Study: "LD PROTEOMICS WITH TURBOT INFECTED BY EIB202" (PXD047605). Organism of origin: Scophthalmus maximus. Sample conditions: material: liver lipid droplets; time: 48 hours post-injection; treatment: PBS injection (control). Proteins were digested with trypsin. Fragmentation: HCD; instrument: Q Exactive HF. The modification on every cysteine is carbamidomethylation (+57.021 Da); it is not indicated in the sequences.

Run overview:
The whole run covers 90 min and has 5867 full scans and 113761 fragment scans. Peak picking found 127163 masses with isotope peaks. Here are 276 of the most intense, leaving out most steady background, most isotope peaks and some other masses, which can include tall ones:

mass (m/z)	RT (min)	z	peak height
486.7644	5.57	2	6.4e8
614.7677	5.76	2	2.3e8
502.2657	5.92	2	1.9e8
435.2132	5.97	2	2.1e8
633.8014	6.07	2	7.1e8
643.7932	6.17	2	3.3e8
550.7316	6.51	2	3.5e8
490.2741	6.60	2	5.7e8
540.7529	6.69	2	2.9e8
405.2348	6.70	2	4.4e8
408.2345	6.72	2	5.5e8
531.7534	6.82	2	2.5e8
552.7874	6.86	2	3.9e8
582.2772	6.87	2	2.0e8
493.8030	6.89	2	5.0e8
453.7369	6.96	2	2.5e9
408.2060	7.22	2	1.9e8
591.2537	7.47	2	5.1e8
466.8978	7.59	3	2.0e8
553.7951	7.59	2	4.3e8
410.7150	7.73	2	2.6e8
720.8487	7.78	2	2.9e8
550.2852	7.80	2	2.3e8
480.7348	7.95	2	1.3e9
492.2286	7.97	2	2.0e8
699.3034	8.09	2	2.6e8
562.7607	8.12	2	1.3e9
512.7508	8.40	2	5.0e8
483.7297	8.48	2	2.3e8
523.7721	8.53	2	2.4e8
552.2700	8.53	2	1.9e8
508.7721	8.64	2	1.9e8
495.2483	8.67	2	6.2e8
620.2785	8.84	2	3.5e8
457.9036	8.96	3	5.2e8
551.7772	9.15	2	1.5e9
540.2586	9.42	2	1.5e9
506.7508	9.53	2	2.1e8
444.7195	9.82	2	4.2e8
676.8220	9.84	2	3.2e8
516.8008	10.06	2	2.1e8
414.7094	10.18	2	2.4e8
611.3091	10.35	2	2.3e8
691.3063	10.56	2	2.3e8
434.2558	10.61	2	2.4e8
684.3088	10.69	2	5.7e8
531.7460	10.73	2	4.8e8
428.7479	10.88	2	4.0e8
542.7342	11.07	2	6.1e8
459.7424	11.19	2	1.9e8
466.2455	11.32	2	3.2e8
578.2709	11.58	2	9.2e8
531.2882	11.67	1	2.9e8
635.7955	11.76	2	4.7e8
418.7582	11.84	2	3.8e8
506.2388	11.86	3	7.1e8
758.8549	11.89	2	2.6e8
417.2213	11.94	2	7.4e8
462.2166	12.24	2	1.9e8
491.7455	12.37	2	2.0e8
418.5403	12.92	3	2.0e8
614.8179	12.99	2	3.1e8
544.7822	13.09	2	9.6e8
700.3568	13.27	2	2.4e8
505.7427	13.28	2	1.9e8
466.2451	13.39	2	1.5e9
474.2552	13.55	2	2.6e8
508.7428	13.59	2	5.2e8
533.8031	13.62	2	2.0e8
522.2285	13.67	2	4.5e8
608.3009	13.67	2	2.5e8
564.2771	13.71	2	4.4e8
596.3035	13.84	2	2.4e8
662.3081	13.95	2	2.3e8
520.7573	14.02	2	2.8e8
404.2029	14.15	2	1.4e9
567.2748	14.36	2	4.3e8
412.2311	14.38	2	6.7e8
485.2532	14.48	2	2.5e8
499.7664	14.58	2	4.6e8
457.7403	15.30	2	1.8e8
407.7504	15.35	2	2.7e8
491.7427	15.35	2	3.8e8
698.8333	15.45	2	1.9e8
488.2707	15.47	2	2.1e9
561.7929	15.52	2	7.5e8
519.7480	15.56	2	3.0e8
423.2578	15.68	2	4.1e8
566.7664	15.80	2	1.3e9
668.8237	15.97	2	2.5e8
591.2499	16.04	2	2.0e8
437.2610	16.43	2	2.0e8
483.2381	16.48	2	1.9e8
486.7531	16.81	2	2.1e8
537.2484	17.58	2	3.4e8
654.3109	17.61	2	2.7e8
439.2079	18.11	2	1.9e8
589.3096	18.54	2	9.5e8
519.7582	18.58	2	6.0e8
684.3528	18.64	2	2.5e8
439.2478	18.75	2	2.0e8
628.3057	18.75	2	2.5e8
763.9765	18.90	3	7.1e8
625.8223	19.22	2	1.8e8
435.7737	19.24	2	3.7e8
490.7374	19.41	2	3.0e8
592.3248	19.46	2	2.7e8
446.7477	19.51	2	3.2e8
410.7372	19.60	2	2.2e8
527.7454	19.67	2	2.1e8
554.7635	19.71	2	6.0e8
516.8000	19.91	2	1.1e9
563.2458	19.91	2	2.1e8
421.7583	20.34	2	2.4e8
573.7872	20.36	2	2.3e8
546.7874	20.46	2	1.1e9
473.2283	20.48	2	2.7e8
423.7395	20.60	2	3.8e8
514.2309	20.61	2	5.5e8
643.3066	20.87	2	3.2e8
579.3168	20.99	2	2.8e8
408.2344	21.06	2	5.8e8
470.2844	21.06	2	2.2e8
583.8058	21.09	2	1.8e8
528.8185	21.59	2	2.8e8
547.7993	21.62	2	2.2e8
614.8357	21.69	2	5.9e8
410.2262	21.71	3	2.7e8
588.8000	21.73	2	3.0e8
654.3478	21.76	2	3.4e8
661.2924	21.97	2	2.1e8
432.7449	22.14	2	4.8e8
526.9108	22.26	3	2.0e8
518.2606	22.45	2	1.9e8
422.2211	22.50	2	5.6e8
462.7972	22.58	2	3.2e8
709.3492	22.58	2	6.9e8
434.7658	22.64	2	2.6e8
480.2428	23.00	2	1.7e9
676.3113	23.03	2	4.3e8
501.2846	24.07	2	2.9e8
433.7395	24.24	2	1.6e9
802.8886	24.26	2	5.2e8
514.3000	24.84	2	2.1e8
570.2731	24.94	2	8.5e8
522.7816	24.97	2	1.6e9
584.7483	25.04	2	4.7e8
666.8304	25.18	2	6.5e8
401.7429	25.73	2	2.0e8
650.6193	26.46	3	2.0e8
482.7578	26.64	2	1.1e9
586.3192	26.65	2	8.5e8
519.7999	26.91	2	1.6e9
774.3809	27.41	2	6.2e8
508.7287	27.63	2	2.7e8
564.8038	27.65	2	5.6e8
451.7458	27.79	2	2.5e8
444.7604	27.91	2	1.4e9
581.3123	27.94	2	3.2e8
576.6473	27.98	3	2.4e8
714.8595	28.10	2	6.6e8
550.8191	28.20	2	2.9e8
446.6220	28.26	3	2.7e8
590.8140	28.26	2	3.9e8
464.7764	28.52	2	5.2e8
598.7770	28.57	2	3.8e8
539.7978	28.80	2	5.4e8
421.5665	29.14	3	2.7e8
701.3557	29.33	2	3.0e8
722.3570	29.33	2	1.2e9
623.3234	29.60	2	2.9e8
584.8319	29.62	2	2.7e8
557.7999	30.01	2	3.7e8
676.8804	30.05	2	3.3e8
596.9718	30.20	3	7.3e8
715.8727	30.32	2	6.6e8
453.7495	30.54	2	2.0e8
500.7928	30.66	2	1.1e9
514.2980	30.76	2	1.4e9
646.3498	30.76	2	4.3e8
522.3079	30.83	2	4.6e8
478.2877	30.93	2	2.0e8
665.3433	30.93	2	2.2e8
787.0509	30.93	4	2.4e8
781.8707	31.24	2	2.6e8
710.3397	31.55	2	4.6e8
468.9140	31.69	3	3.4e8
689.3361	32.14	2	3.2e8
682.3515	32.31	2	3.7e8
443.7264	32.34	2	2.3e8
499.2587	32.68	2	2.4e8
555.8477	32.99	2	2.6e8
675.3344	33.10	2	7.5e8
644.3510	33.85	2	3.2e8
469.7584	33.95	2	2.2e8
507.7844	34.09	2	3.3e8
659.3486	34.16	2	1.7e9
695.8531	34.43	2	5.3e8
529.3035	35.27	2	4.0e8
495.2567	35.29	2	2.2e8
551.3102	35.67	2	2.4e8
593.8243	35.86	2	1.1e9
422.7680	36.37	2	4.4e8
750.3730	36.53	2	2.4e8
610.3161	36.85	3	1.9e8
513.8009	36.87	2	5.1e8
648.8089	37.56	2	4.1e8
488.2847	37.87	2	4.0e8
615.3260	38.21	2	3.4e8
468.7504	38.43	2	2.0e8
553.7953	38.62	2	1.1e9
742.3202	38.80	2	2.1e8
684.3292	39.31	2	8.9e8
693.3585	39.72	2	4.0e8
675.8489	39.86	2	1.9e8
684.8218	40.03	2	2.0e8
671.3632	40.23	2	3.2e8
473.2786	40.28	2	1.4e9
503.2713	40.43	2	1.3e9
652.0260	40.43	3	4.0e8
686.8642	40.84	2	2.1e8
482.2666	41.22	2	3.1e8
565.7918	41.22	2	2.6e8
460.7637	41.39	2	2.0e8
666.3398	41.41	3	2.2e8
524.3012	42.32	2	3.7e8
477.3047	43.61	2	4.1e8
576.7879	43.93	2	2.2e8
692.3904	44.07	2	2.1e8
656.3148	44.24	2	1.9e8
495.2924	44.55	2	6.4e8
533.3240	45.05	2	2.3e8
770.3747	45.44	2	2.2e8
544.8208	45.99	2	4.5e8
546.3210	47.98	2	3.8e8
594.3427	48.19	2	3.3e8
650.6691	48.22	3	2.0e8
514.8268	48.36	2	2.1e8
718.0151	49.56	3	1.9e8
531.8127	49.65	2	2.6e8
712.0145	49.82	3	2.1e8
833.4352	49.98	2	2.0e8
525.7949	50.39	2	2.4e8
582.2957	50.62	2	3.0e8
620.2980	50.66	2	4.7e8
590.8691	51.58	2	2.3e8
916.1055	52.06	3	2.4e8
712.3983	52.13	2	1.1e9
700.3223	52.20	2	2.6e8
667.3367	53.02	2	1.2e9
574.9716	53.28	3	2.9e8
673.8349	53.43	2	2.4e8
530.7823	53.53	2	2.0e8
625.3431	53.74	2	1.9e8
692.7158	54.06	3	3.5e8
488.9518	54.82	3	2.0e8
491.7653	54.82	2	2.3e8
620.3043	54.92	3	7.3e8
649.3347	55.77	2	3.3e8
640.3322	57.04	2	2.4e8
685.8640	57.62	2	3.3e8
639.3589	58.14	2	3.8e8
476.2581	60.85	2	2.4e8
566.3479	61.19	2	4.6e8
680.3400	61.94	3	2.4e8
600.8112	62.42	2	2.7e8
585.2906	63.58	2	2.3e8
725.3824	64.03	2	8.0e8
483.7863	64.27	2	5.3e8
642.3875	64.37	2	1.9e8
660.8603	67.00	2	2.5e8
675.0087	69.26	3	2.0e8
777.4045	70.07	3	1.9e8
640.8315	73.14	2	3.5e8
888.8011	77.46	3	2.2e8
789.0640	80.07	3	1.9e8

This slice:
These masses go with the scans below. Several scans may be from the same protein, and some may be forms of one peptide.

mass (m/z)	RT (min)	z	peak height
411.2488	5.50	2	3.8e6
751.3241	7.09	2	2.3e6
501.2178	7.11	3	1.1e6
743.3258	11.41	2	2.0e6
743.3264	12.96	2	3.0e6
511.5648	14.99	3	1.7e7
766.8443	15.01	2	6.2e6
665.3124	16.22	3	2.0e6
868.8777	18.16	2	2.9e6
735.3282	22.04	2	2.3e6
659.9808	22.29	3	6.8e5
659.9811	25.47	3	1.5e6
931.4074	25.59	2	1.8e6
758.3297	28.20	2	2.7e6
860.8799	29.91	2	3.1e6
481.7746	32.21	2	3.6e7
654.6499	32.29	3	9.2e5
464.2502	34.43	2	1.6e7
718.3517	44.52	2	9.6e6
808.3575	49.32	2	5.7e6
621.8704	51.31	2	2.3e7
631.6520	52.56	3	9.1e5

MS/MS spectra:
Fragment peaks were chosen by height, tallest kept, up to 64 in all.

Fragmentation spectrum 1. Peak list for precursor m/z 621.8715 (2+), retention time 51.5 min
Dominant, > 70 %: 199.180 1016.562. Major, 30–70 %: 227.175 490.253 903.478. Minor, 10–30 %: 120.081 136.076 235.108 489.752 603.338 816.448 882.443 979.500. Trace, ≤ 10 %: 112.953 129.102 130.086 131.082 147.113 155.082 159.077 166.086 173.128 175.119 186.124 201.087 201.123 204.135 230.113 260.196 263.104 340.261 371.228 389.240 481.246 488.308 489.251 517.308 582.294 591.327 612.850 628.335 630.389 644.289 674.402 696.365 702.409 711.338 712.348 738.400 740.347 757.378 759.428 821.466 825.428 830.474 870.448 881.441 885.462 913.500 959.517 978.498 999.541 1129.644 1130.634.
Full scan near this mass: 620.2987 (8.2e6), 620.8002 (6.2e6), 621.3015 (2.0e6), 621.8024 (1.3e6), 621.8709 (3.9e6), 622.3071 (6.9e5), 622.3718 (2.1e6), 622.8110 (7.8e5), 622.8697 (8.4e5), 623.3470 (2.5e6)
Marked peaks:
y1-H2O: 129.102
y1-NH3: 130.086
y1: 147.113
internal-LS-CO: 173.128
a2: 199.180
internal-LS: 201.123
b2: 227.175
y2: 260.196
b3: 340.261
y3-H2O: 371.228
y3: 389.240
y4: 488.308
y5: 603.338
y6: 702.409
b7-NH3: 738.400
y7: 816.448
y8-H2O: 885.462
y8: 903.478
y9-NH3: 999.541
y9: 1016.562
y10: 1129.644
Best hit: LILSNVDVELK - almost certain
From: isocitrate dehydrogenase (NADP(+)) (LOC118302645, A0A8D3CNK2)

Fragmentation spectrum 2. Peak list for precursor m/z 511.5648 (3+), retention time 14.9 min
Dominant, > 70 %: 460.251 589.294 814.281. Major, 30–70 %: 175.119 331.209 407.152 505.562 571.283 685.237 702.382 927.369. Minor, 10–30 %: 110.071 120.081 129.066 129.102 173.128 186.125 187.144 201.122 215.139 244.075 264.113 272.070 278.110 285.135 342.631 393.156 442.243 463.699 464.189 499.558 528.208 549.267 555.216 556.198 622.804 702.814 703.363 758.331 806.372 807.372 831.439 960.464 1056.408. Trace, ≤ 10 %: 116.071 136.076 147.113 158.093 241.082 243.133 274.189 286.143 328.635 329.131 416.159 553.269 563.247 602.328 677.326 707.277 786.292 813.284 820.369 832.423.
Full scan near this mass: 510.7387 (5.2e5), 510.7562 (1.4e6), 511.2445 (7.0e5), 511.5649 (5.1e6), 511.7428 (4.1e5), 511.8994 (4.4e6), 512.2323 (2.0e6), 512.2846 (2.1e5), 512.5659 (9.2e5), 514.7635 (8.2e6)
Marked peaks:
imm(H): 110.071
imm(F): 120.081
y1-NH3: 158.093
y1: 175.119
internal-EL-CO: 215.139
internal-EL: 243.133
b2-NH3: 272.070
y2: 274.189
b4-H2O²⁺: 278.110
internal-FH: 285.135
y5-H2O²⁺: 286.143
y3: 331.209
b5-H2O²⁺: 342.631
b6-H2O²⁺: 407.152
b6²⁺: 416.159
y4-H2O: 442.243
y4: 460.251
b7-H2O²⁺: 463.699
b7-NH3²⁺: 464.189
p-H2O³⁺: 505.562
y9²⁺: 549.267
b4-H2O: 555.216
b4-NH3: 556.198
y5-H2O: 571.283
y5: 589.294
y10²⁺: 622.804
b5-NH3: 685.237
y6: 702.382
y11²⁺: 702.814
b6-NH3: 814.281
b7-NH3: 927.369
y8: 960.464
b8-NH3: 1056.408
Best hit: QCFHEELEEGVR - almost certain
From: isocitrate dehydrogenase (NADP(+)) (LOC118302645, A0A8D3CNK2)

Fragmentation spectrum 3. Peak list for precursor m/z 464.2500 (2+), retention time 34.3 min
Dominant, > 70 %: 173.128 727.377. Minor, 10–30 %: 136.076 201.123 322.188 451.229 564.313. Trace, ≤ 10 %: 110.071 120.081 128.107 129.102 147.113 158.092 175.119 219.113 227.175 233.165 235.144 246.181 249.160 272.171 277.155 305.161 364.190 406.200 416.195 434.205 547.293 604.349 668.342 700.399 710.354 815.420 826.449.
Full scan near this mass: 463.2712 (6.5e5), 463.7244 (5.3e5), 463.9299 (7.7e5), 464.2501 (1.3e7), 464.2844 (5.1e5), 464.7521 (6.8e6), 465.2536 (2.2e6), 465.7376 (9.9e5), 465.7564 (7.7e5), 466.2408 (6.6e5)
Marked peaks:
imm(F): 120.081
imm(Y): 136.076
y1-NH3: 158.092
a2: 173.128
y1: 175.119
b2: 201.123
internal-YL-CO: 249.160
internal-YL: 277.155
y2-NH3: 305.161
y2: 322.188
b3: 364.190
internal-YLE: 406.200
y3-NH3: 434.205
y3: 451.229
y4: 564.313
y5-NH3: 710.354
y5: 727.377
y6: 826.449
Best hit: TVYLEFR - almost certain
From: isocitrate dehydrogenase (NADP(+)) (LOC118302645, A0A8D3CNK2)

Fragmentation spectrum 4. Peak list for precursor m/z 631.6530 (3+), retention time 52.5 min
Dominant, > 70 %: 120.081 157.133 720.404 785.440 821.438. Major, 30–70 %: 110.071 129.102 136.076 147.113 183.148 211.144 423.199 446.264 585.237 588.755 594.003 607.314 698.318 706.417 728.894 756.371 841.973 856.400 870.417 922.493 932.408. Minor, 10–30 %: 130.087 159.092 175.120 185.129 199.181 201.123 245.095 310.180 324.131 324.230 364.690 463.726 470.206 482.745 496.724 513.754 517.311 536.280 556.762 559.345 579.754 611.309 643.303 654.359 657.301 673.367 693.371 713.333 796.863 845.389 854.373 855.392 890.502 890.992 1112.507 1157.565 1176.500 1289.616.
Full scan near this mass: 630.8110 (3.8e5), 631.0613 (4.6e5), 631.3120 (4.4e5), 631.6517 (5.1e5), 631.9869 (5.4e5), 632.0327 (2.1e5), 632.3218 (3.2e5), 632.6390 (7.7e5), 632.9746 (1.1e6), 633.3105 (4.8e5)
Marked peaks:
imm(H): 110.071
imm(F): 120.081
y1-H2O: 129.102
y1-NH3: 130.087
imm(Y): 136.076
y1: 147.113
y4: 446.264
y5: 559.345
b5: 657.301
y6: 706.417
b6: 756.371
y7: 821.438
b7: 870.417
y8: 922.493
Best hit: LNEHYVNTTDFLDAIK - almost certain
From: a variant or close relative of isocitrate dehydrogenase (NADP(+)) (LOC118302645, A0A8D3CNK2)
Probably co-isolated: AIADHVLPM[Oxidation]SFLDCYK, 3+, precursor 632.64. Ions: b2 185.129, y2 310.180, y3 470.206, y4 585.237, y5 698.318, b7 720.404, y6 845.389

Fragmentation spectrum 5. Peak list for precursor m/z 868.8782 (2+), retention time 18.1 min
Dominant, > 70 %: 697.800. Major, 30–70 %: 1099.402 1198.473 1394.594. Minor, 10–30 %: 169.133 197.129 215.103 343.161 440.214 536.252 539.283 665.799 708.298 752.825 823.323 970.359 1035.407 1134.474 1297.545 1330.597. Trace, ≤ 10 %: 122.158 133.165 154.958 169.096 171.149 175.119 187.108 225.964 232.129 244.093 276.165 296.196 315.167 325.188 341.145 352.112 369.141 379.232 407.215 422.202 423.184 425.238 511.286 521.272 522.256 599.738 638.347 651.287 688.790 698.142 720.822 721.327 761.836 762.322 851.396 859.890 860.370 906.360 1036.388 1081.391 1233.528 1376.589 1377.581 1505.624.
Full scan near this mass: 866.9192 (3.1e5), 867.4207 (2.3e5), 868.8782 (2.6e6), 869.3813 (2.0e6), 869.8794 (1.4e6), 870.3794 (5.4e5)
Marked peaks:
internal-PV-CO: 169.133
y1: 175.119
a2: 187.108
internal-PV: 197.129
b2: 215.103
internal-DQ: 244.093
y2: 276.165
internal-PVV: 296.196
a3: 315.167
internal-QPV: 325.188
internal-DQP: 341.145
b3: 343.161
b4-H2O: 422.202
b4-NH3: 423.184
internal-PVVE: 425.238
b4: 440.214
a5: 511.286
b5-H2O: 521.272
b5-NH3: 522.256
y4: 536.252
b5: 539.283
y10²⁺: 599.738
b6: 638.347
y12-CH4SO²⁺: 665.799
y12-H2O²⁺: 688.790
y12²⁺: 697.800
y6: 708.298
y13-H2O²⁺: 752.825
y13²⁺: 761.836
y7: 823.323
p-NH3²⁺: 860.370
y8-CH4SO: 906.360
y8: 970.359
y9-CH4SO: 1035.407
y9-H2O: 1081.391
y9: 1099.402
y10-CH4SO: 1134.474
y10: 1198.473
y11: 1297.545
y12-CH4SO: 1330.597
y12-H2O: 1376.589
y12-NH3: 1377.581
y12: 1394.594
y13-NH3: 1505.624
Best hit: VDQPVVEM[Oxidation]DGDEMTR - almost certain
From: isocitrate dehydrogenase (NADP(+)) (LOC118302645, A0A8D3CNK2)

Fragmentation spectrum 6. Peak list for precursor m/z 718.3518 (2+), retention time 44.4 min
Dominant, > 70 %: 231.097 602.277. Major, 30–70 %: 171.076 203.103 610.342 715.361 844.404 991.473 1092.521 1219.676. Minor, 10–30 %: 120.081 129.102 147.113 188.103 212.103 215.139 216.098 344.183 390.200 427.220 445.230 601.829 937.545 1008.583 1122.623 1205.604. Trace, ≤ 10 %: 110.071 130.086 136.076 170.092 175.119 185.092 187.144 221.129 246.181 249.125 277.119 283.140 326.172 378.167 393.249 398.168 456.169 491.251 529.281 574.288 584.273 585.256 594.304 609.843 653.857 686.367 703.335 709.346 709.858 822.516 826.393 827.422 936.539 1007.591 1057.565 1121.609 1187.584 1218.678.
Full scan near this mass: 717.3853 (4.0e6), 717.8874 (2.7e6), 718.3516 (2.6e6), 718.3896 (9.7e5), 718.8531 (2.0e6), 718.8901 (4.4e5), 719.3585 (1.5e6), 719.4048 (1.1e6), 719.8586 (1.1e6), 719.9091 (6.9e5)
Marked peaks:
imm(F): 120.081
y1-H2O: 129.102
y1-NH3: 130.086
y1: 147.113
internal-LT-CO: 187.144
a2: 203.103
internal-LT: 215.139
internal-TF-CO: 221.129
b2: 231.097
internal-TF: 249.125
internal-FE: 277.119
b3-H2O: 326.172
b3: 344.183
internal-TFE: 378.167
y3: 390.200
b4-H2O: 427.220
b4: 445.230
internal-PDNE: 456.169
internal-ELTF: 491.251
b5-H2O: 574.288
y5-H2O: 584.273
y5-NH3: 585.256
y10-H2O²⁺: 594.304
y5: 602.277
b6-H2O: 703.335
p-H2O²⁺: 709.346
y6: 715.361
y7-H2O: 826.393
y7: 844.404
y8: 991.473
y9: 1092.521
y10-H2O: 1187.584
y10: 1205.604
Best hit: TELTFELPDNEK - almost certain
From: isocitrate dehydrogenase (NADP(+)) (LOC118302645, A0A8D3CNK2)

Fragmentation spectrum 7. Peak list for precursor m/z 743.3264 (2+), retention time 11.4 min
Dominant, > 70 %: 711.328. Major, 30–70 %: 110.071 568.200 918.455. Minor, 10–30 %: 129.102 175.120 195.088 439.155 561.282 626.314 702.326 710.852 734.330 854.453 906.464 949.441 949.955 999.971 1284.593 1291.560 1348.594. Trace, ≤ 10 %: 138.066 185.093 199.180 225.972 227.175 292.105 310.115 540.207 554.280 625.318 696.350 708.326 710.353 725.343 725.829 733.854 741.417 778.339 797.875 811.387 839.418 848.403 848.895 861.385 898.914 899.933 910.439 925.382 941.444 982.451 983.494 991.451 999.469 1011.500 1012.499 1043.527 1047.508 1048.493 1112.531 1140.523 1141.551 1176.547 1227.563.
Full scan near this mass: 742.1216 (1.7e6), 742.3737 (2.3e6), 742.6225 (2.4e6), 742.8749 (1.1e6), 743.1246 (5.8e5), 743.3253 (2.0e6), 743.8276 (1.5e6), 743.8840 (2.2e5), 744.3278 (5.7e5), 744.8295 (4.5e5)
Marked peaks:
imm(H): 110.071
y1: 175.120
b2: 195.088
b3-H2O: 292.105
b3: 310.115
b4: 439.155
a5: 540.207
y5: 561.282
b5: 568.200
y6: 708.326
p-CH4SO²⁺: 711.328
p-H2O²⁺: 734.330
b7: 778.339
y8-CH4SO: 854.453
y8: 918.455
b8: 925.382
y9-CH4SO: 983.494
y9: 1047.508
y10: 1176.547
y11-CH4SO: 1227.563
y12-CH4SO: 1284.593
y11: 1291.560
y12: 1348.594
Best hit: HGDEEPLM[Oxidation]PGMTR - almost certain
From: isocitrate dehydrogenase (NADP(+)) (LOC118302645, A0A8D3CNK2)
Probably co-isolated: LLKEEQNITTTTTTNHETVDAANQHR, 4+, precursor 742.12. Ions: b2 227.175, y4 554.280, y5 625.318, b6 741.417, y7 811.387, y9 1011.500

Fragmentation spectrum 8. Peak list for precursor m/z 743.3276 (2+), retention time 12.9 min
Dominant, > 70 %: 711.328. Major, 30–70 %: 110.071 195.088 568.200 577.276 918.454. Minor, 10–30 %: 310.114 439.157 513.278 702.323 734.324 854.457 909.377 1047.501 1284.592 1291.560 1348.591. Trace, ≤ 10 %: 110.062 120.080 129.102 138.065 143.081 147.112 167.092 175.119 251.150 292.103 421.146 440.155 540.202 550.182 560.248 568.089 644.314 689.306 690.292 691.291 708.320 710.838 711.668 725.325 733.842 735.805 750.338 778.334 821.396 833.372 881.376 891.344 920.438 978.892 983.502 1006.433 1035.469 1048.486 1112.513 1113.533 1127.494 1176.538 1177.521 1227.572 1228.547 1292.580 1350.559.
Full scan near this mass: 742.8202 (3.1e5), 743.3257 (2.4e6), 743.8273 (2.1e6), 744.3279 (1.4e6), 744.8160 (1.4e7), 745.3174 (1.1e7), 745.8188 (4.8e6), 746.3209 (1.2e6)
The same precursor as scan 7, but 2 min later. A modification may sit on another residue here, which would move the fragments between the two sites. The peaks in common include scan 7's b7, y1, y6, y8, y9, y10, y11 and y12.
Marked peaks:
imm(H): 110.071
a2: 167.092
y1: 175.119
b2: 195.088
b3-H2O: 292.103
b3: 310.114
b4-H2O: 421.146
b4: 439.157
y5-CH4SO: 513.278
a5: 540.202
b5-H2O: 550.182
y5-NH3: 560.248
b5: 568.200
y5: 577.276
y6-CH4SO: 644.314
y6-NH3: 691.291
y6: 708.320
p-CH4SO²⁺: 711.328
p-H2O²⁺: 734.324
a7: 750.338
b7: 778.334
y7: 821.396
y8-CH4SO: 854.457
a8: 881.376
b8: 909.377
y8: 918.454
y9-CH4SO: 983.502
b9: 1006.433
y9: 1047.501
y10: 1176.538
y11-CH4SO: 1227.572
y12-CH4SO: 1284.592
y11: 1291.560
y12: 1348.591
Best hit: HGDEEPLMPGM[Oxidation]TR - almost certain
From: isocitrate dehydrogenase (NADP(+)) (LOC118302645, A0A8D3CNK2)

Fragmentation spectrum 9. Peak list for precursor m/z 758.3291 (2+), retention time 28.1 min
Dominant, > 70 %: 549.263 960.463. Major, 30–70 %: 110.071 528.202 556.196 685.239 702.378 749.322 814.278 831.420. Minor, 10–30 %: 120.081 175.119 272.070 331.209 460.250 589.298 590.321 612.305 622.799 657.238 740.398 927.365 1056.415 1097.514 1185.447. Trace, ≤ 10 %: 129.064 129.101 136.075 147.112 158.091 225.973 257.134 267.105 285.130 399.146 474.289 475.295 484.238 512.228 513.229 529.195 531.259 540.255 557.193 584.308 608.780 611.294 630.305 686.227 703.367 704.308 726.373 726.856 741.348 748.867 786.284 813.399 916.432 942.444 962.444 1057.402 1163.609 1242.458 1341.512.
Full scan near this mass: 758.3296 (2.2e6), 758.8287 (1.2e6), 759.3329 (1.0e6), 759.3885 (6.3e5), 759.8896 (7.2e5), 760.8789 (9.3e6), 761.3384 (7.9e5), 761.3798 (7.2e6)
Against scan 2, the neutral mass is about 17.03 Da lighter. Shared peaks include scan 2's y1, y3, y4, y5, y6, y8, y9²⁺ and y10²⁺.
Marked peaks:
imm(H): 110.071
imm(F): 120.081
y1-NH3: 158.091
y1: 175.119
b2: 272.070
y3: 331.209
y4: 460.250
a4: 528.202
y9-H2O²⁺: 540.255
y9²⁺: 549.263
b4: 556.196
y5: 589.298
y10²⁺: 622.799
b5: 685.239
y6: 702.378
p-H2O²⁺: 749.322
a6: 786.284
b6: 814.278
y7: 831.420
b7: 927.365
y8-H2O: 942.444
y8: 960.463
b8: 1056.415
y9: 1097.514
b9: 1185.447
b10: 1242.458
Best hit: [Gln->pyro-Glu]-QCFHEELEEGVR - almost certain
From: isocitrate dehydrogenase (NADP(+)) (LOC118302645, A0A8D3CNK2)

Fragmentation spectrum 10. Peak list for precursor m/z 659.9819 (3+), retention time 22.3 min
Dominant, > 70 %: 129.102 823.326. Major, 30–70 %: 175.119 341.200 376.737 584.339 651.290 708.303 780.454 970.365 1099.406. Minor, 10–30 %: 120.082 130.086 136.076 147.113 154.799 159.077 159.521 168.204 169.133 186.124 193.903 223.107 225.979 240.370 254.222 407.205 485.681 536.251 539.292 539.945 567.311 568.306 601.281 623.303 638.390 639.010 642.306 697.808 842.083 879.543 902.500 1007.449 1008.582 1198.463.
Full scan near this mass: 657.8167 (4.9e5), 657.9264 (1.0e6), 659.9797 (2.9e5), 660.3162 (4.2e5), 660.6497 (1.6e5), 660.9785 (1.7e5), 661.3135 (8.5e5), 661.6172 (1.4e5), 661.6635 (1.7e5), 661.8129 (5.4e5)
Relative to scan 5, this peptide measures about 241.18 Da heavier. Recurring here: that scan's y1, y4, y6, y7, y8, y9, y10 and y12²⁺. Shifted by that mass: scan 5's b3 to 584.339 (b5 here), b5 to 780.454 (b7 here), b6 to 879.543 (b8 here).
Marked peaks:
y1: 175.119
b6²⁺: 341.200
y3: 407.205
y8²⁺: 485.681
y4: 536.251
b5-NH3: 567.311
b5: 584.339
y12²⁺: 697.808
y6: 708.303
b7: 780.454
y7: 823.326
b8: 879.543
y8: 970.365
b9: 1008.582
y9: 1099.406
y10: 1198.463
Best hit: IKVDQPVVEM[Oxidation]DGDEMTR - almost certain
From: isocitrate dehydrogenase (NADP(+)) (LOC118302645, A0A8D3CNK2)

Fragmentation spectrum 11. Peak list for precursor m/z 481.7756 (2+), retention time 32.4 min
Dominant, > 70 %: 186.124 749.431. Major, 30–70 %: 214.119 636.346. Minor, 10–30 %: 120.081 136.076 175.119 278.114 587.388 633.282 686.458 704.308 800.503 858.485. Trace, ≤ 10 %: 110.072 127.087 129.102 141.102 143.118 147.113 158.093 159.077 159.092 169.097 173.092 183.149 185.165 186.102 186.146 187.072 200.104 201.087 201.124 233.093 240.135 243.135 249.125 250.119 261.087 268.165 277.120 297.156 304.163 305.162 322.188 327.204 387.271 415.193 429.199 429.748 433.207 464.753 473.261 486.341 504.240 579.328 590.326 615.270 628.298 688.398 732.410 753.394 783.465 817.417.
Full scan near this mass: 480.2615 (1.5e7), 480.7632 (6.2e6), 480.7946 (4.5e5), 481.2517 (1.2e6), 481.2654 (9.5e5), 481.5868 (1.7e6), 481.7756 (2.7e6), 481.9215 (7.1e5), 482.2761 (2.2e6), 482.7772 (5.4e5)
Marked peaks:
imm(F): 120.081
y1-NH3: 158.093
internal-GT: 159.077
y1: 175.119
a2: 186.124
internal-TV: 201.124
b2: 214.119
y2-NH3: 305.162
y2: 322.188
b3: 327.204
p-NH3²⁺: 473.261
y5: 579.328
y6: 636.346
y7-NH3: 732.410
y7: 749.431
Best hit: NVLGGTVFR - almost certain
From: isocitrate dehydrogenase (NADP(+)) (LOC118302645, A0A8D3CNK2)

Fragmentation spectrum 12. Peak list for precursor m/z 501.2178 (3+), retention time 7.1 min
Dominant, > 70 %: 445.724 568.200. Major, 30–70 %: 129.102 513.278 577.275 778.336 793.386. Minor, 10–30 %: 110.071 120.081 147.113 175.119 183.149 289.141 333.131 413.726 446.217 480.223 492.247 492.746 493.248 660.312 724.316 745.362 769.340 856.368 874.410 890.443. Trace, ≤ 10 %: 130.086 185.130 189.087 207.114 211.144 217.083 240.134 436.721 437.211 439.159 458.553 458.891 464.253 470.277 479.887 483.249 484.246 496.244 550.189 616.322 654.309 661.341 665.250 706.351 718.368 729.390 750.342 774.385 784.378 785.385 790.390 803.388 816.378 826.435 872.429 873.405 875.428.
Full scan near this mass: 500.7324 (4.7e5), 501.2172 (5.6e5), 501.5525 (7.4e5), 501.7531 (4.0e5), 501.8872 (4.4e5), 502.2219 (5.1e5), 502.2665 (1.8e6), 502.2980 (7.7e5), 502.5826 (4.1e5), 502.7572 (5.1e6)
Relative to scan 8, this peptide measures about 15.99 Da heavier. Shared peaks include scan 8's b4, b5, b7, y1 and y5. Shifted by that mass: that scan's y6 to 724.316.
Marked peaks:
imm(H): 110.071
y1: 175.119
y5²⁺: 289.141
b6²⁺: 333.131
b4: 439.159
p-CH4SO³⁺: 479.887
y4: 480.223
y5-CH4SO: 513.278
b5-H2O: 550.189
b5: 568.200
y5: 577.275
y6-CH4SO: 660.312
b6: 665.250
y6: 724.316
a7: 750.342
b7: 778.336
Best hit: HGDEEPLM[Oxidation]PGM[Oxidation]TR - almost certain
From: isocitrate dehydrogenase (NADP(+)) (LOC118302645, A0A8D3CNK2)

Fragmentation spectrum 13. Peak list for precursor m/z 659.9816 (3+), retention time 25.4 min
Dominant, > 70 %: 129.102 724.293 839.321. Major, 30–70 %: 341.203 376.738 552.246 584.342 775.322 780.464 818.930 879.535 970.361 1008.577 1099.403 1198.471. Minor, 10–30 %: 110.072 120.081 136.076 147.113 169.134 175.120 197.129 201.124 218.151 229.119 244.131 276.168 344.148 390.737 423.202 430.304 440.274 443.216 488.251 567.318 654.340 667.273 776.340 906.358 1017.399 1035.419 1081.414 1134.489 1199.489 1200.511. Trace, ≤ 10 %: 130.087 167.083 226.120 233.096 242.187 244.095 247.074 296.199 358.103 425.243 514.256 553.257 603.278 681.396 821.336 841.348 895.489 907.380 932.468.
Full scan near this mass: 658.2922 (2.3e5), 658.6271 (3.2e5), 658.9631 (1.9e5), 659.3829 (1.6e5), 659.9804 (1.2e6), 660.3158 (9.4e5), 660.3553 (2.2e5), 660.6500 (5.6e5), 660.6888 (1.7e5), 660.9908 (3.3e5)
Same precursor as scan 10, but 3 min later. A modification may sit on another residue here, which would move the fragments between the two sites. Shared peaks include that scan's b6²⁺, b7, b8, b9, y1, y8, y9 and y10.
Marked peaks:
internal-PV-CO: 169.134
y1: 175.120
internal-PV: 197.129
internal-VE-CO: 201.124
internal-QP: 226.120
internal-VE: 229.119
b2: 242.187
internal-DQ: 244.095
internal-MD: 247.074
y2: 276.168
internal-PVV: 296.199
b6²⁺: 341.203
b7²⁺: 390.737
y3: 423.202
internal-PVVE: 425.243
b8²⁺: 440.274
y4-CH4SO: 488.251
y4: 552.246
b5-NH3: 567.318
b5: 584.342
y5-CH4SO: 603.278
y5: 667.273
b6: 681.396
y6: 724.293
y7-CH4SO: 775.322
b7: 780.464
y7: 839.321
b8: 879.535
y8: 970.361
b9: 1008.577
y9-H2O: 1081.414
y9: 1099.403
y10: 1198.471
Best hit: IKVDQPVVEMDGDEM[Oxidation]TR - almost certain
From: isocitrate dehydrogenase (NADP(+)) (LOC118302645, A0A8D3CNK2)

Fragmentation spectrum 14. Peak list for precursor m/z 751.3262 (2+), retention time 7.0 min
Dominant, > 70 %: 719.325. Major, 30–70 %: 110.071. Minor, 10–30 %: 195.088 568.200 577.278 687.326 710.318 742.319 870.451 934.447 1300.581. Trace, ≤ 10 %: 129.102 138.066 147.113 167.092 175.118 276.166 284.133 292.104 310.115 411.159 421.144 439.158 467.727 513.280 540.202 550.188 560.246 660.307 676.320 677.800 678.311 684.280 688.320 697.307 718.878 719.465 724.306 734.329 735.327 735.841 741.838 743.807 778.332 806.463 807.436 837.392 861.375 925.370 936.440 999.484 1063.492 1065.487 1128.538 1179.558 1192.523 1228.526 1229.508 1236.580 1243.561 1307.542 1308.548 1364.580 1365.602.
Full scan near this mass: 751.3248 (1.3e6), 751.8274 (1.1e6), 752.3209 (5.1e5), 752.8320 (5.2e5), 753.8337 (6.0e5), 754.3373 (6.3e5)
Same neutral mass as scan 12, at another charge and at about the same time. The peaks in common include scan 12's b4, b5, b7, y1, y5 and y6.
Marked peaks:
imm(H): 110.071
a2: 167.092
y1: 175.118
b2: 195.088
y2: 276.166
b3-H2O: 292.104
b3: 310.115
a4: 411.159
b4-H2O: 421.144
b4: 439.158
y8²⁺: 467.727
y5-CH4SO: 513.280
a5: 540.202
b5-H2O: 550.188
y5-NH3: 560.246
b5: 568.200
y5: 577.278
p-CH4SO²⁺: 719.325
y6: 724.306
p-H2O²⁺: 742.319
b7: 778.332
y7: 837.392
b8-CH4SO: 861.375
y8-CH4SO: 870.451
b8: 925.370
y8: 934.447
y9-CH4SO: 999.484
y9: 1063.492
y10-CH4SO: 1128.538
y10: 1192.523
y11-CH4SO: 1243.561
y12-CH4SO: 1300.581
y11: 1307.542
y11 iso1: 1308.548
y12: 1364.580
Best hit: HGDEEPLM[Oxidation]PGM[Oxidation]TR - almost certain
From: isocitrate dehydrogenase (NADP(+)) (LOC118302645, A0A8D3CNK2)

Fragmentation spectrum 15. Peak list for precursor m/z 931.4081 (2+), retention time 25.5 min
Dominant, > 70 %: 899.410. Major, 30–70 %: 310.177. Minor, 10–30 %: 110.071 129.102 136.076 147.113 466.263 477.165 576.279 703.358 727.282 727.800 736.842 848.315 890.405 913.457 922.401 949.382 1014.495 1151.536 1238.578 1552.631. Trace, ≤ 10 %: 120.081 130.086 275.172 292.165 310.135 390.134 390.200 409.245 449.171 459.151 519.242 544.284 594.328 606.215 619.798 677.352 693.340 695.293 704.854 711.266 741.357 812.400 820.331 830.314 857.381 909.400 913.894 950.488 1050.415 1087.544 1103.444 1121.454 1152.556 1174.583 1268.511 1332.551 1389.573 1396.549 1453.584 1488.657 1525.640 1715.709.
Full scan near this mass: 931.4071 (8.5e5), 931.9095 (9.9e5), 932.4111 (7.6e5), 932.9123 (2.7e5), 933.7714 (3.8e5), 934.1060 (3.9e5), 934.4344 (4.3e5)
Marked peaks:
imm(H): 110.071
imm(F): 120.081
y1-H2O: 129.102
y1-NH3: 130.086
imm(Y): 136.076
y1: 147.113
y2-H2O: 292.165
y2: 310.177
b3: 390.134
y3: 409.245
b4-H2O: 459.151
y4: 466.263
b4: 477.165
y10-CH4SO²⁺: 544.284
y10²⁺: 576.279
y5: 594.328
b5-H2O: 606.215
y11²⁺: 619.798
y12²⁺: 693.340
b6: 711.266
b13²⁺: 727.282
y13²⁺: 736.842
y6: 741.357
y7: 812.400
a7: 820.331
b7-H2O: 830.314
b7: 848.315
p-CH4SO²⁺: 899.410
y8: 913.457
p-H2O²⁺: 922.401
b8: 949.382
y9: 1014.495
b9: 1050.415
b10-H2O: 1103.444
b10: 1121.454
y10: 1151.536
y11-CH4SO: 1174.583
y11: 1238.578
b11: 1268.511
b12-CH4SO: 1332.551
b13-CH4SO: 1389.573
b12: 1396.549
b13: 1453.584
b14: 1552.631
b15: 1715.709
Best hit: [Gln->pyro-Glu]-QYDSFSHTTAM[Oxidation]QGVYK - almost certain
From: isocitrate dehydrogenase (NADP(+)) (LOC118302645, A0A8D3CNK2)

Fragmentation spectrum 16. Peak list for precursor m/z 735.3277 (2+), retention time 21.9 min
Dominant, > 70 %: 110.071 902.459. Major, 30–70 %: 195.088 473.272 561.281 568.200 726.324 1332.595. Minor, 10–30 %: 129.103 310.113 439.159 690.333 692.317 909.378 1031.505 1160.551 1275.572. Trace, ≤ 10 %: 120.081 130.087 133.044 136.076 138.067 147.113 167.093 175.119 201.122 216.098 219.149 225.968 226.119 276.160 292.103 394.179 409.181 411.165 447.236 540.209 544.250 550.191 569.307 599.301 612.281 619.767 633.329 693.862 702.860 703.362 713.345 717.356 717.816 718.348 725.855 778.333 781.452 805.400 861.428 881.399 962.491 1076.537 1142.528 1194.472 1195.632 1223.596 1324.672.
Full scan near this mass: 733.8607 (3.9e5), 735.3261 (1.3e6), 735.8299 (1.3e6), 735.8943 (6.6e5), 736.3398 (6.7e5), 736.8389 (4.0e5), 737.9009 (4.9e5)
Compared with scan 7, this peptide measures about 16.00 Da lighter. Recurring here: that scan's b2, b3, b4, b5, b7, y1 and y5. Moved by the same mass: scan 7's b8 to 909.378, y6 to 692.317, y8 to 902.459, y9 to 1031.505, y10 to 1160.551.
Marked peaks:
imm(H): 110.071
a2: 167.093
y1: 175.119
b2: 195.088
b3-H2O: 292.103
b3: 310.113
a4: 411.165
b4: 439.159
a5: 540.209
y5-NH3: 544.250
b5-H2O: 550.191
y5: 561.281
b5: 568.200
y6: 692.317
p-H2O²⁺: 726.324
b7: 778.333
y7: 805.400
y8: 902.459
b8: 909.378
y9: 1031.505
y10-H2O: 1142.528
y10: 1160.551
y11: 1275.572
y12: 1332.595
Best hit: HGDEEPLMPGMTR - almost certain
From: isocitrate dehydrogenase (NADP(+)) (LOC118302645, A0A8D3CNK2)

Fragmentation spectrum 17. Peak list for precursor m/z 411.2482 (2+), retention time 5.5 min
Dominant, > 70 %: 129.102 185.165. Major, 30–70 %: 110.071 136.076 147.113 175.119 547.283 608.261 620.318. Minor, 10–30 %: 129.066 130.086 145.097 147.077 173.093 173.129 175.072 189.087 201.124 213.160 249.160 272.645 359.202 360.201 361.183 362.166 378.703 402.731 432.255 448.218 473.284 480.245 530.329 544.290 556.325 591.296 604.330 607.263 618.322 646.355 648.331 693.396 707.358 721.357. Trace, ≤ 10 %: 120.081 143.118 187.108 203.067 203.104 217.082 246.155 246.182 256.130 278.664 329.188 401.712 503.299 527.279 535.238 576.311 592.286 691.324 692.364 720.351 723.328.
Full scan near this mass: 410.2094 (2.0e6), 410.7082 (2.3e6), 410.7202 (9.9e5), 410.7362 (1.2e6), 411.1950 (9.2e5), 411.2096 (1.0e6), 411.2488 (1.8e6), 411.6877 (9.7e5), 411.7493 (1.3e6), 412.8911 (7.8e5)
Marked peaks:
y1-H2O: 129.102
y1-NH3: 130.086
imm(Y): 136.076
y1: 147.113
y2: 246.182
b6-H2O²⁺: 329.188
p-NH3²⁺: 402.731
y5: 530.329
b5: 576.311
y6: 693.396
Best hit: KYNVAVK - highly likely
From: isocitrate dehydrogenase (NADP(+)) (LOC118302645, A0A8D3CNK2)

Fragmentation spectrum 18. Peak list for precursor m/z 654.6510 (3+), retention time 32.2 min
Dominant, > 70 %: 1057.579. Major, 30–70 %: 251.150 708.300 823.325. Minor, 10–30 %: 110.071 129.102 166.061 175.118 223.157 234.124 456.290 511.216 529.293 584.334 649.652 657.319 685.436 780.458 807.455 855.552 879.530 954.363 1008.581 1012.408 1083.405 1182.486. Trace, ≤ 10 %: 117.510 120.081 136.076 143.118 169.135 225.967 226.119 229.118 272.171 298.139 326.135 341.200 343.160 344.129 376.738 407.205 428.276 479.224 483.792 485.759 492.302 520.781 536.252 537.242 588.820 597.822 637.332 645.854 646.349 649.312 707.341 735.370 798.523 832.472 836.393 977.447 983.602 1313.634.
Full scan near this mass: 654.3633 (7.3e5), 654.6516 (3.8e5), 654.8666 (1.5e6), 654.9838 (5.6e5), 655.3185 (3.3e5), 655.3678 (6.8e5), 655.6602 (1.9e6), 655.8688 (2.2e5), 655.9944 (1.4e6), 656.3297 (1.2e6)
Compared with scan 13, this peptide measures about 15.99 Da lighter. Shared peaks include that scan's b5, b6²⁺, b7, b8, b9 and y1. Shifted by that mass: scan 13's y3 to 407.205, y4 to 536.252, y6 to 708.300, y7 to 823.325, y8 to 954.363.
Marked peaks:
y1: 175.118
b6²⁺: 341.200
internal-VDQ: 343.160
y3: 407.205
b4: 456.290
y4: 536.252
b5: 584.334
y6: 708.300
b7: 780.458
y7: 823.325
b8: 879.530
y8: 954.363
b9: 1008.581
y9: 1083.405
y10: 1182.486
Best hit: IKVDQPVVEMDGDEMTR - almost certain
From: isocitrate dehydrogenase (NADP(+)) (LOC118302645, A0A8D3CNK2)

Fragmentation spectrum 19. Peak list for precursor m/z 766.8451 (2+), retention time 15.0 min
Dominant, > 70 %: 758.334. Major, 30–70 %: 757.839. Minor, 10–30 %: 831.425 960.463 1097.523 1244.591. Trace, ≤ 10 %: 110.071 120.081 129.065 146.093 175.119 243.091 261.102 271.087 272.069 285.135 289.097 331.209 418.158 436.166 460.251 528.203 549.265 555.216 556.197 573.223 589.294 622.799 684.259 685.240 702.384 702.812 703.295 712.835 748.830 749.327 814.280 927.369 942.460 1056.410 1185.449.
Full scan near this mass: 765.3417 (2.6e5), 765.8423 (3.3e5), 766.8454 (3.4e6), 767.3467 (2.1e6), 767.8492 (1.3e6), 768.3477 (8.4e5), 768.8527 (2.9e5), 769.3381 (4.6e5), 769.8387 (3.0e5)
Same neutral mass as scan 2, in a different charge state and at about the same time. The peaks in common include that scan's y3, y4, y5, y6, y8, y9²⁺, y10²⁺ and y11²⁺.
Marked peaks:
imm(H): 110.071
imm(F): 120.081
y1: 175.119
a2: 261.102
b2-H2O: 271.087
b2-NH3: 272.069
internal-FH: 285.135
b2: 289.097
y3: 331.209
b3-H2O: 418.158
b3: 436.166
y4: 460.251
y9²⁺: 549.265
b4-H2O: 555.216
b4-NH3: 556.197
b4: 573.223
y5: 589.294
y10²⁺: 622.799
b5-H2O: 684.259
b5-NH3: 685.240
y6: 702.384
y11²⁺: 702.812
p-H2O²⁺: 757.839
p-NH3²⁺: 758.334
b6-NH3: 814.280
y7: 831.425
b7-NH3: 927.369
y8-H2O: 942.460
y8: 960.463
b8-NH3: 1056.410
y9: 1097.523
b9-NH3: 1185.449
y10: 1244.591
Best hit: QCFHEELEEGVR - almost certain
From: isocitrate dehydrogenase (NADP(+)) (LOC118302645, A0A8D3CNK2)

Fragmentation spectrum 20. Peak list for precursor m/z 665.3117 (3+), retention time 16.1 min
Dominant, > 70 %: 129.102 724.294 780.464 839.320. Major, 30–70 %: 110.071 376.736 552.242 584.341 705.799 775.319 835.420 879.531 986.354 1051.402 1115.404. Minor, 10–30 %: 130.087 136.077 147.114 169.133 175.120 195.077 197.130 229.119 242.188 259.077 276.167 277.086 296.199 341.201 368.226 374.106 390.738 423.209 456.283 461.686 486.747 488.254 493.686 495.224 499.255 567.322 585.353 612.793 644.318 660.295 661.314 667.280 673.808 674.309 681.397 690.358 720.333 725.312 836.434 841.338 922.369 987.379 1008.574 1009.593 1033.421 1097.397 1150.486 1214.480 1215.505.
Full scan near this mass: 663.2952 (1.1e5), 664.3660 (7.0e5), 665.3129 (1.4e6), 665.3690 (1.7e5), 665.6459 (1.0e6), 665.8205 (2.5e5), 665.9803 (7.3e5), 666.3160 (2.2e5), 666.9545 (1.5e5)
Compared with scan 10, this peptide measures about 15.99 Da heavier. The peaks in common include scan 10's b5, b6²⁺, b7, b8, b9 and y1. Shifted by that mass, divided by the ion's charge: scan 10's y4 to 552.242, y6 to 724.294, y7 to 839.320, y8 to 986.354, y8²⁺ to 493.686.
Marked peaks:
internal-PV-CO: 169.133
y1: 175.120
internal-PV: 197.130
internal-VE: 229.119
b2: 242.188
internal-EM[Oxidation]-H2O: 259.077
y2: 276.167
internal-EM[Oxidation]: 277.086
internal-PVV: 296.199
b6²⁺: 341.201
b7²⁺: 390.738
y3: 423.209
b4: 456.283
y8-CH4SO²⁺: 461.686
y8²⁺: 493.686
y4: 552.242
b5-NH3: 567.322
b5: 584.341
y6-CH4SO: 660.295
y5: 667.280
b6: 681.397
y12²⁺: 705.799
y6: 724.294
y7-CH4SO: 775.319
b7: 780.464
y7: 839.320
b8: 879.531
y8: 986.354
b9: 1008.574
y9-CH4SO: 1051.402
y9-H2O: 1097.397
y9: 1115.404
y10: 1214.480
Best hit: IKVDQPVVEM[Oxidation]DGDEM[Oxidation]TR - almost certain
From: isocitrate dehydrogenase (NADP(+)) (LOC118302645, A0A8D3CNK2)

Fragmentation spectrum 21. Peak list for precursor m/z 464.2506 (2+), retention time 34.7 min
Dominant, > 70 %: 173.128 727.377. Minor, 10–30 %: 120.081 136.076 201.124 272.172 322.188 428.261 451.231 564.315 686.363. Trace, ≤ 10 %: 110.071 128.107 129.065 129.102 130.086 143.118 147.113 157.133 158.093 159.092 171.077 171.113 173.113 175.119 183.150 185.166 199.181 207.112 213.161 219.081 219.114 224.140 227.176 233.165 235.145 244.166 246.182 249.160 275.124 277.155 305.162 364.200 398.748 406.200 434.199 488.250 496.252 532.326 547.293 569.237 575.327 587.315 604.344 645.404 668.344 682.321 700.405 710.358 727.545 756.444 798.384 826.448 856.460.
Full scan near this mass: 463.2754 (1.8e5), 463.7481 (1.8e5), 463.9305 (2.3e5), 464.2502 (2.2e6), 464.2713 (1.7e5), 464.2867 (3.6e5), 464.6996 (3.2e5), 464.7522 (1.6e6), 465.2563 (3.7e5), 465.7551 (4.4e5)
Same precursor as scan 3 and at about the same time. Recurring here: scan 3's b2, y1, y2, y3, y4, y5 and y6.
Marked peaks:
imm(F): 120.081
imm(Y): 136.076
y1-NH3: 158.093
a2: 173.128
y1: 175.119
b2: 201.124
internal-YL-CO: 249.160
internal-YL: 277.155
y2-NH3: 305.162
y2: 322.188
internal-YLE: 406.200
y3-NH3: 434.199
y3: 451.231
y4-NH3: 547.293
y4: 564.315
y5-NH3: 710.358
y5: 727.377
y6: 826.448
Best hit: TVYLEFR - almost certain
From: isocitrate dehydrogenase (NADP(+)) (LOC118302645, A0A8D3CNK2)

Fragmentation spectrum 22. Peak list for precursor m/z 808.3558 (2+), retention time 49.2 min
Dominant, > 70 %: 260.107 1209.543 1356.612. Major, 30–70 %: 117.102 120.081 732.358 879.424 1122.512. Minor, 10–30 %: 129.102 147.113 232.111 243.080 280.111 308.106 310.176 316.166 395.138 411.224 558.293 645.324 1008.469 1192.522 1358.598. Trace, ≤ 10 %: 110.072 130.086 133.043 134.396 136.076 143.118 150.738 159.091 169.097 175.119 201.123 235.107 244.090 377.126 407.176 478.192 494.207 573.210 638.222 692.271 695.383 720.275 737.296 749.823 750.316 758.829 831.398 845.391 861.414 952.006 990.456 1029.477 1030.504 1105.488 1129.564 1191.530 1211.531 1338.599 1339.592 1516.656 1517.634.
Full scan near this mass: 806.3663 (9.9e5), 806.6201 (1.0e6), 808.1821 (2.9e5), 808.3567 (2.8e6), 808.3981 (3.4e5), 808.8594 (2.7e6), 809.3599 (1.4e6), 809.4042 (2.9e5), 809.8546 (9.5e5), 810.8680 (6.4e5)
Marked peaks:
imm(F): 120.081
y1-H2O: 129.102
y1-NH3: 130.086
imm(C(cam)): 133.043
imm(Y): 136.076
y1: 147.113
a2: 232.111
internal-FS: 235.107
b2: 260.107
internal-CF-CO: 280.111
internal-CF: 308.106
y2: 310.176
internal-CFS-H2O: 377.126
internal-CFS: 395.138
b3: 407.176
y3: 411.224
internal-FSNE: 478.192
b4: 494.207
y4: 558.293
y5: 645.324
y6: 732.358
b6: 737.296
y12-H2O²⁺: 749.823
y12-NH3²⁺: 750.316
y12²⁺: 758.829
y7-H2O: 861.414
y7: 879.424
y8-H2O: 990.456
y8: 1008.469
y9-NH3: 1105.488
y9: 1122.512
y10-H2O: 1191.530
y10-NH3: 1192.522
y10: 1209.543
y11-H2O: 1338.599
y11-NH3: 1339.592
y11: 1356.612
y12: 1516.656
Best hit: VCFSNEFSSFTYK - almost certain
From: isocitrate dehydrogenase (NADP(+)) (LOC118302645, A0A8D3CNK2)

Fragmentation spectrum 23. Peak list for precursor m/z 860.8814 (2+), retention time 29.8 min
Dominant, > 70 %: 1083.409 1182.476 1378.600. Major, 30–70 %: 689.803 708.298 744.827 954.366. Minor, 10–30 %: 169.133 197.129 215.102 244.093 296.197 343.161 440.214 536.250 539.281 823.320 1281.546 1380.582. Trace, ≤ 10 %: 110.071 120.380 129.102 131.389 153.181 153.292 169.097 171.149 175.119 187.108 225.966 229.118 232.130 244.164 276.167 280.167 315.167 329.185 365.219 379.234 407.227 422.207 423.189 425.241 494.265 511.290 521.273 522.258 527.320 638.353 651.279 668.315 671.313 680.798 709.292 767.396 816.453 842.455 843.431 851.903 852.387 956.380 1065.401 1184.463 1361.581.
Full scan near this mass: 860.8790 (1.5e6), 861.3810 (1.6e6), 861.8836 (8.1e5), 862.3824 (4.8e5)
Relative to scan 5, this peptide measures about 15.99 Da lighter. Shared peaks include scan 5's b4, b5, b6, y1, y2, y4, y6 and y7. Shifted by that mass: that scan's y8 to 954.366, y9 to 1083.409, y10 to 1182.476, y11 to 1281.546, y12 to 1378.600.
Marked peaks:
internal-PV-CO: 169.133
y1: 175.119
a2: 187.108
internal-PV: 197.129
b2: 215.102
internal-VE: 229.118
internal-DQ: 244.093
y2: 276.167
internal-PVV: 296.197
a3: 315.167
b3: 343.161
b4-H2O: 422.207
b4-NH3: 423.189
internal-PVVE: 425.241
b4: 440.214
a5: 511.290
b5-H2O: 521.273
b5-NH3: 522.258
y4: 536.250
b5: 539.281
b6: 638.353
y5: 651.279
y12-H2O²⁺: 680.798
y12²⁺: 689.803
y6: 708.298
y13-H2O²⁺: 744.827
b7: 767.396
y7: 823.320
y8: 954.366
y9-H2O: 1065.401
y9: 1083.409
y10: 1182.476
y11: 1281.546
y12-NH3: 1361.581
y12: 1378.600
Best hit: VDQPVVEMDGDEMTR - almost certain
From: isocitrate dehydrogenase (NADP(+)) (LOC118302645, A0A8D3CNK2)

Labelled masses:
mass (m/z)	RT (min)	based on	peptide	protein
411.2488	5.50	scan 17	KYNVAVK	isocitrate dehydrogenase (NADP(+)) (A0A8D3CNK2)
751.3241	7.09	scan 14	HGDEEPLM[Oxidation]PGM[Oxidation]TR	isocitrate dehydrogenase (NADP(+)) (A0A8D3CNK2)
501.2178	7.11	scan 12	HGDEEPLM[Oxidation]PGM[Oxidation]TR	isocitrate dehydrogenase (NADP(+)) (A0A8D3CNK2)
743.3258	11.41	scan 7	HGDEEPLM[Oxidation]PGMTR	isocitrate dehydrogenase (NADP(+)) (A0A8D3CNK2)
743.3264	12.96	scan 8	HGDEEPLMPGM[Oxidation]TR	isocitrate dehydrogenase (NADP(+)) (A0A8D3CNK2)
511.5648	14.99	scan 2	QCFHEELEEGVR	isocitrate dehydrogenase (NADP(+)) (A0A8D3CNK2)
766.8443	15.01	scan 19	QCFHEELEEGVR	isocitrate dehydrogenase (NADP(+)) (A0A8D3CNK2)
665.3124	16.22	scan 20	IKVDQPVVEM[Oxidation]DGDEM[Oxidation]TR	isocitrate dehydrogenase (NADP(+)) (A0A8D3CNK2)
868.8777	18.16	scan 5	VDQPVVEM[Oxidation]DGDEMTR	isocitrate dehydrogenase (NADP(+)) (A0A8D3CNK2)
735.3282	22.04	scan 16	HGDEEPLMPGMTR	isocitrate dehydrogenase (NADP(+)) (A0A8D3CNK2)
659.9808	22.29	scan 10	IKVDQPVVEM[Oxidation]DGDEMTR	isocitrate dehydrogenase (NADP(+)) (A0A8D3CNK2)
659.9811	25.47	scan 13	IKVDQPVVEMDGDEM[Oxidation]TR	isocitrate dehydrogenase (NADP(+)) (A0A8D3CNK2)
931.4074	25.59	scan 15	[Gln->pyro-Glu]-QYDSFSHTTAM[Oxidation]QGVYK	isocitrate dehydrogenase (NADP(+)) (A0A8D3CNK2)
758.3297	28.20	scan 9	[Gln->pyro-Glu]-QCFHEELEEGVR	isocitrate dehydrogenase (NADP(+)) (A0A8D3CNK2)
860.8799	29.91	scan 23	VDQPVVEMDGDEMTR	isocitrate dehydrogenase (NADP(+)) (A0A8D3CNK2)
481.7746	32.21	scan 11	NVLGGTVFR	isocitrate dehydrogenase (NADP(+)) (A0A8D3CNK2)
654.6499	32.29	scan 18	IKVDQPVVEMDGDEMTR	isocitrate dehydrogenase (NADP(+)) (A0A8D3CNK2)
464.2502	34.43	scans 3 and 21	TVYLEFR	isocitrate dehydrogenase (NADP(+)) (A0A8D3CNK2)
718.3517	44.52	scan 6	TELTFELPDNEK	isocitrate dehydrogenase (NADP(+)) (A0A8D3CNK2)
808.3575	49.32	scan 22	VCFSNEFSSFTYK	isocitrate dehydrogenase (NADP(+)) (A0A8D3CNK2)
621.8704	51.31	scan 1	LILSNVDVELK	isocitrate dehydrogenase (NADP(+)) (A0A8D3CNK2)
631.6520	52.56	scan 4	LNEHYVNTTDFLDAIK	a variant or close relative of isocitrate dehydrogenase (NADP(+)) (A0A8D3CNK2)

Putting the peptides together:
- Scans 1, 2, 3, 4, 5, 6, 7, 8, 9, 10, 11, 12, 13, 14, 15, 16, 17, 18, 19, 20, 21, 22 and 23: 12 peptides of isocitrate dehydrogenase (NADP(+)) (LOC118302645, A0A8D3CNK2) or of its close relatives.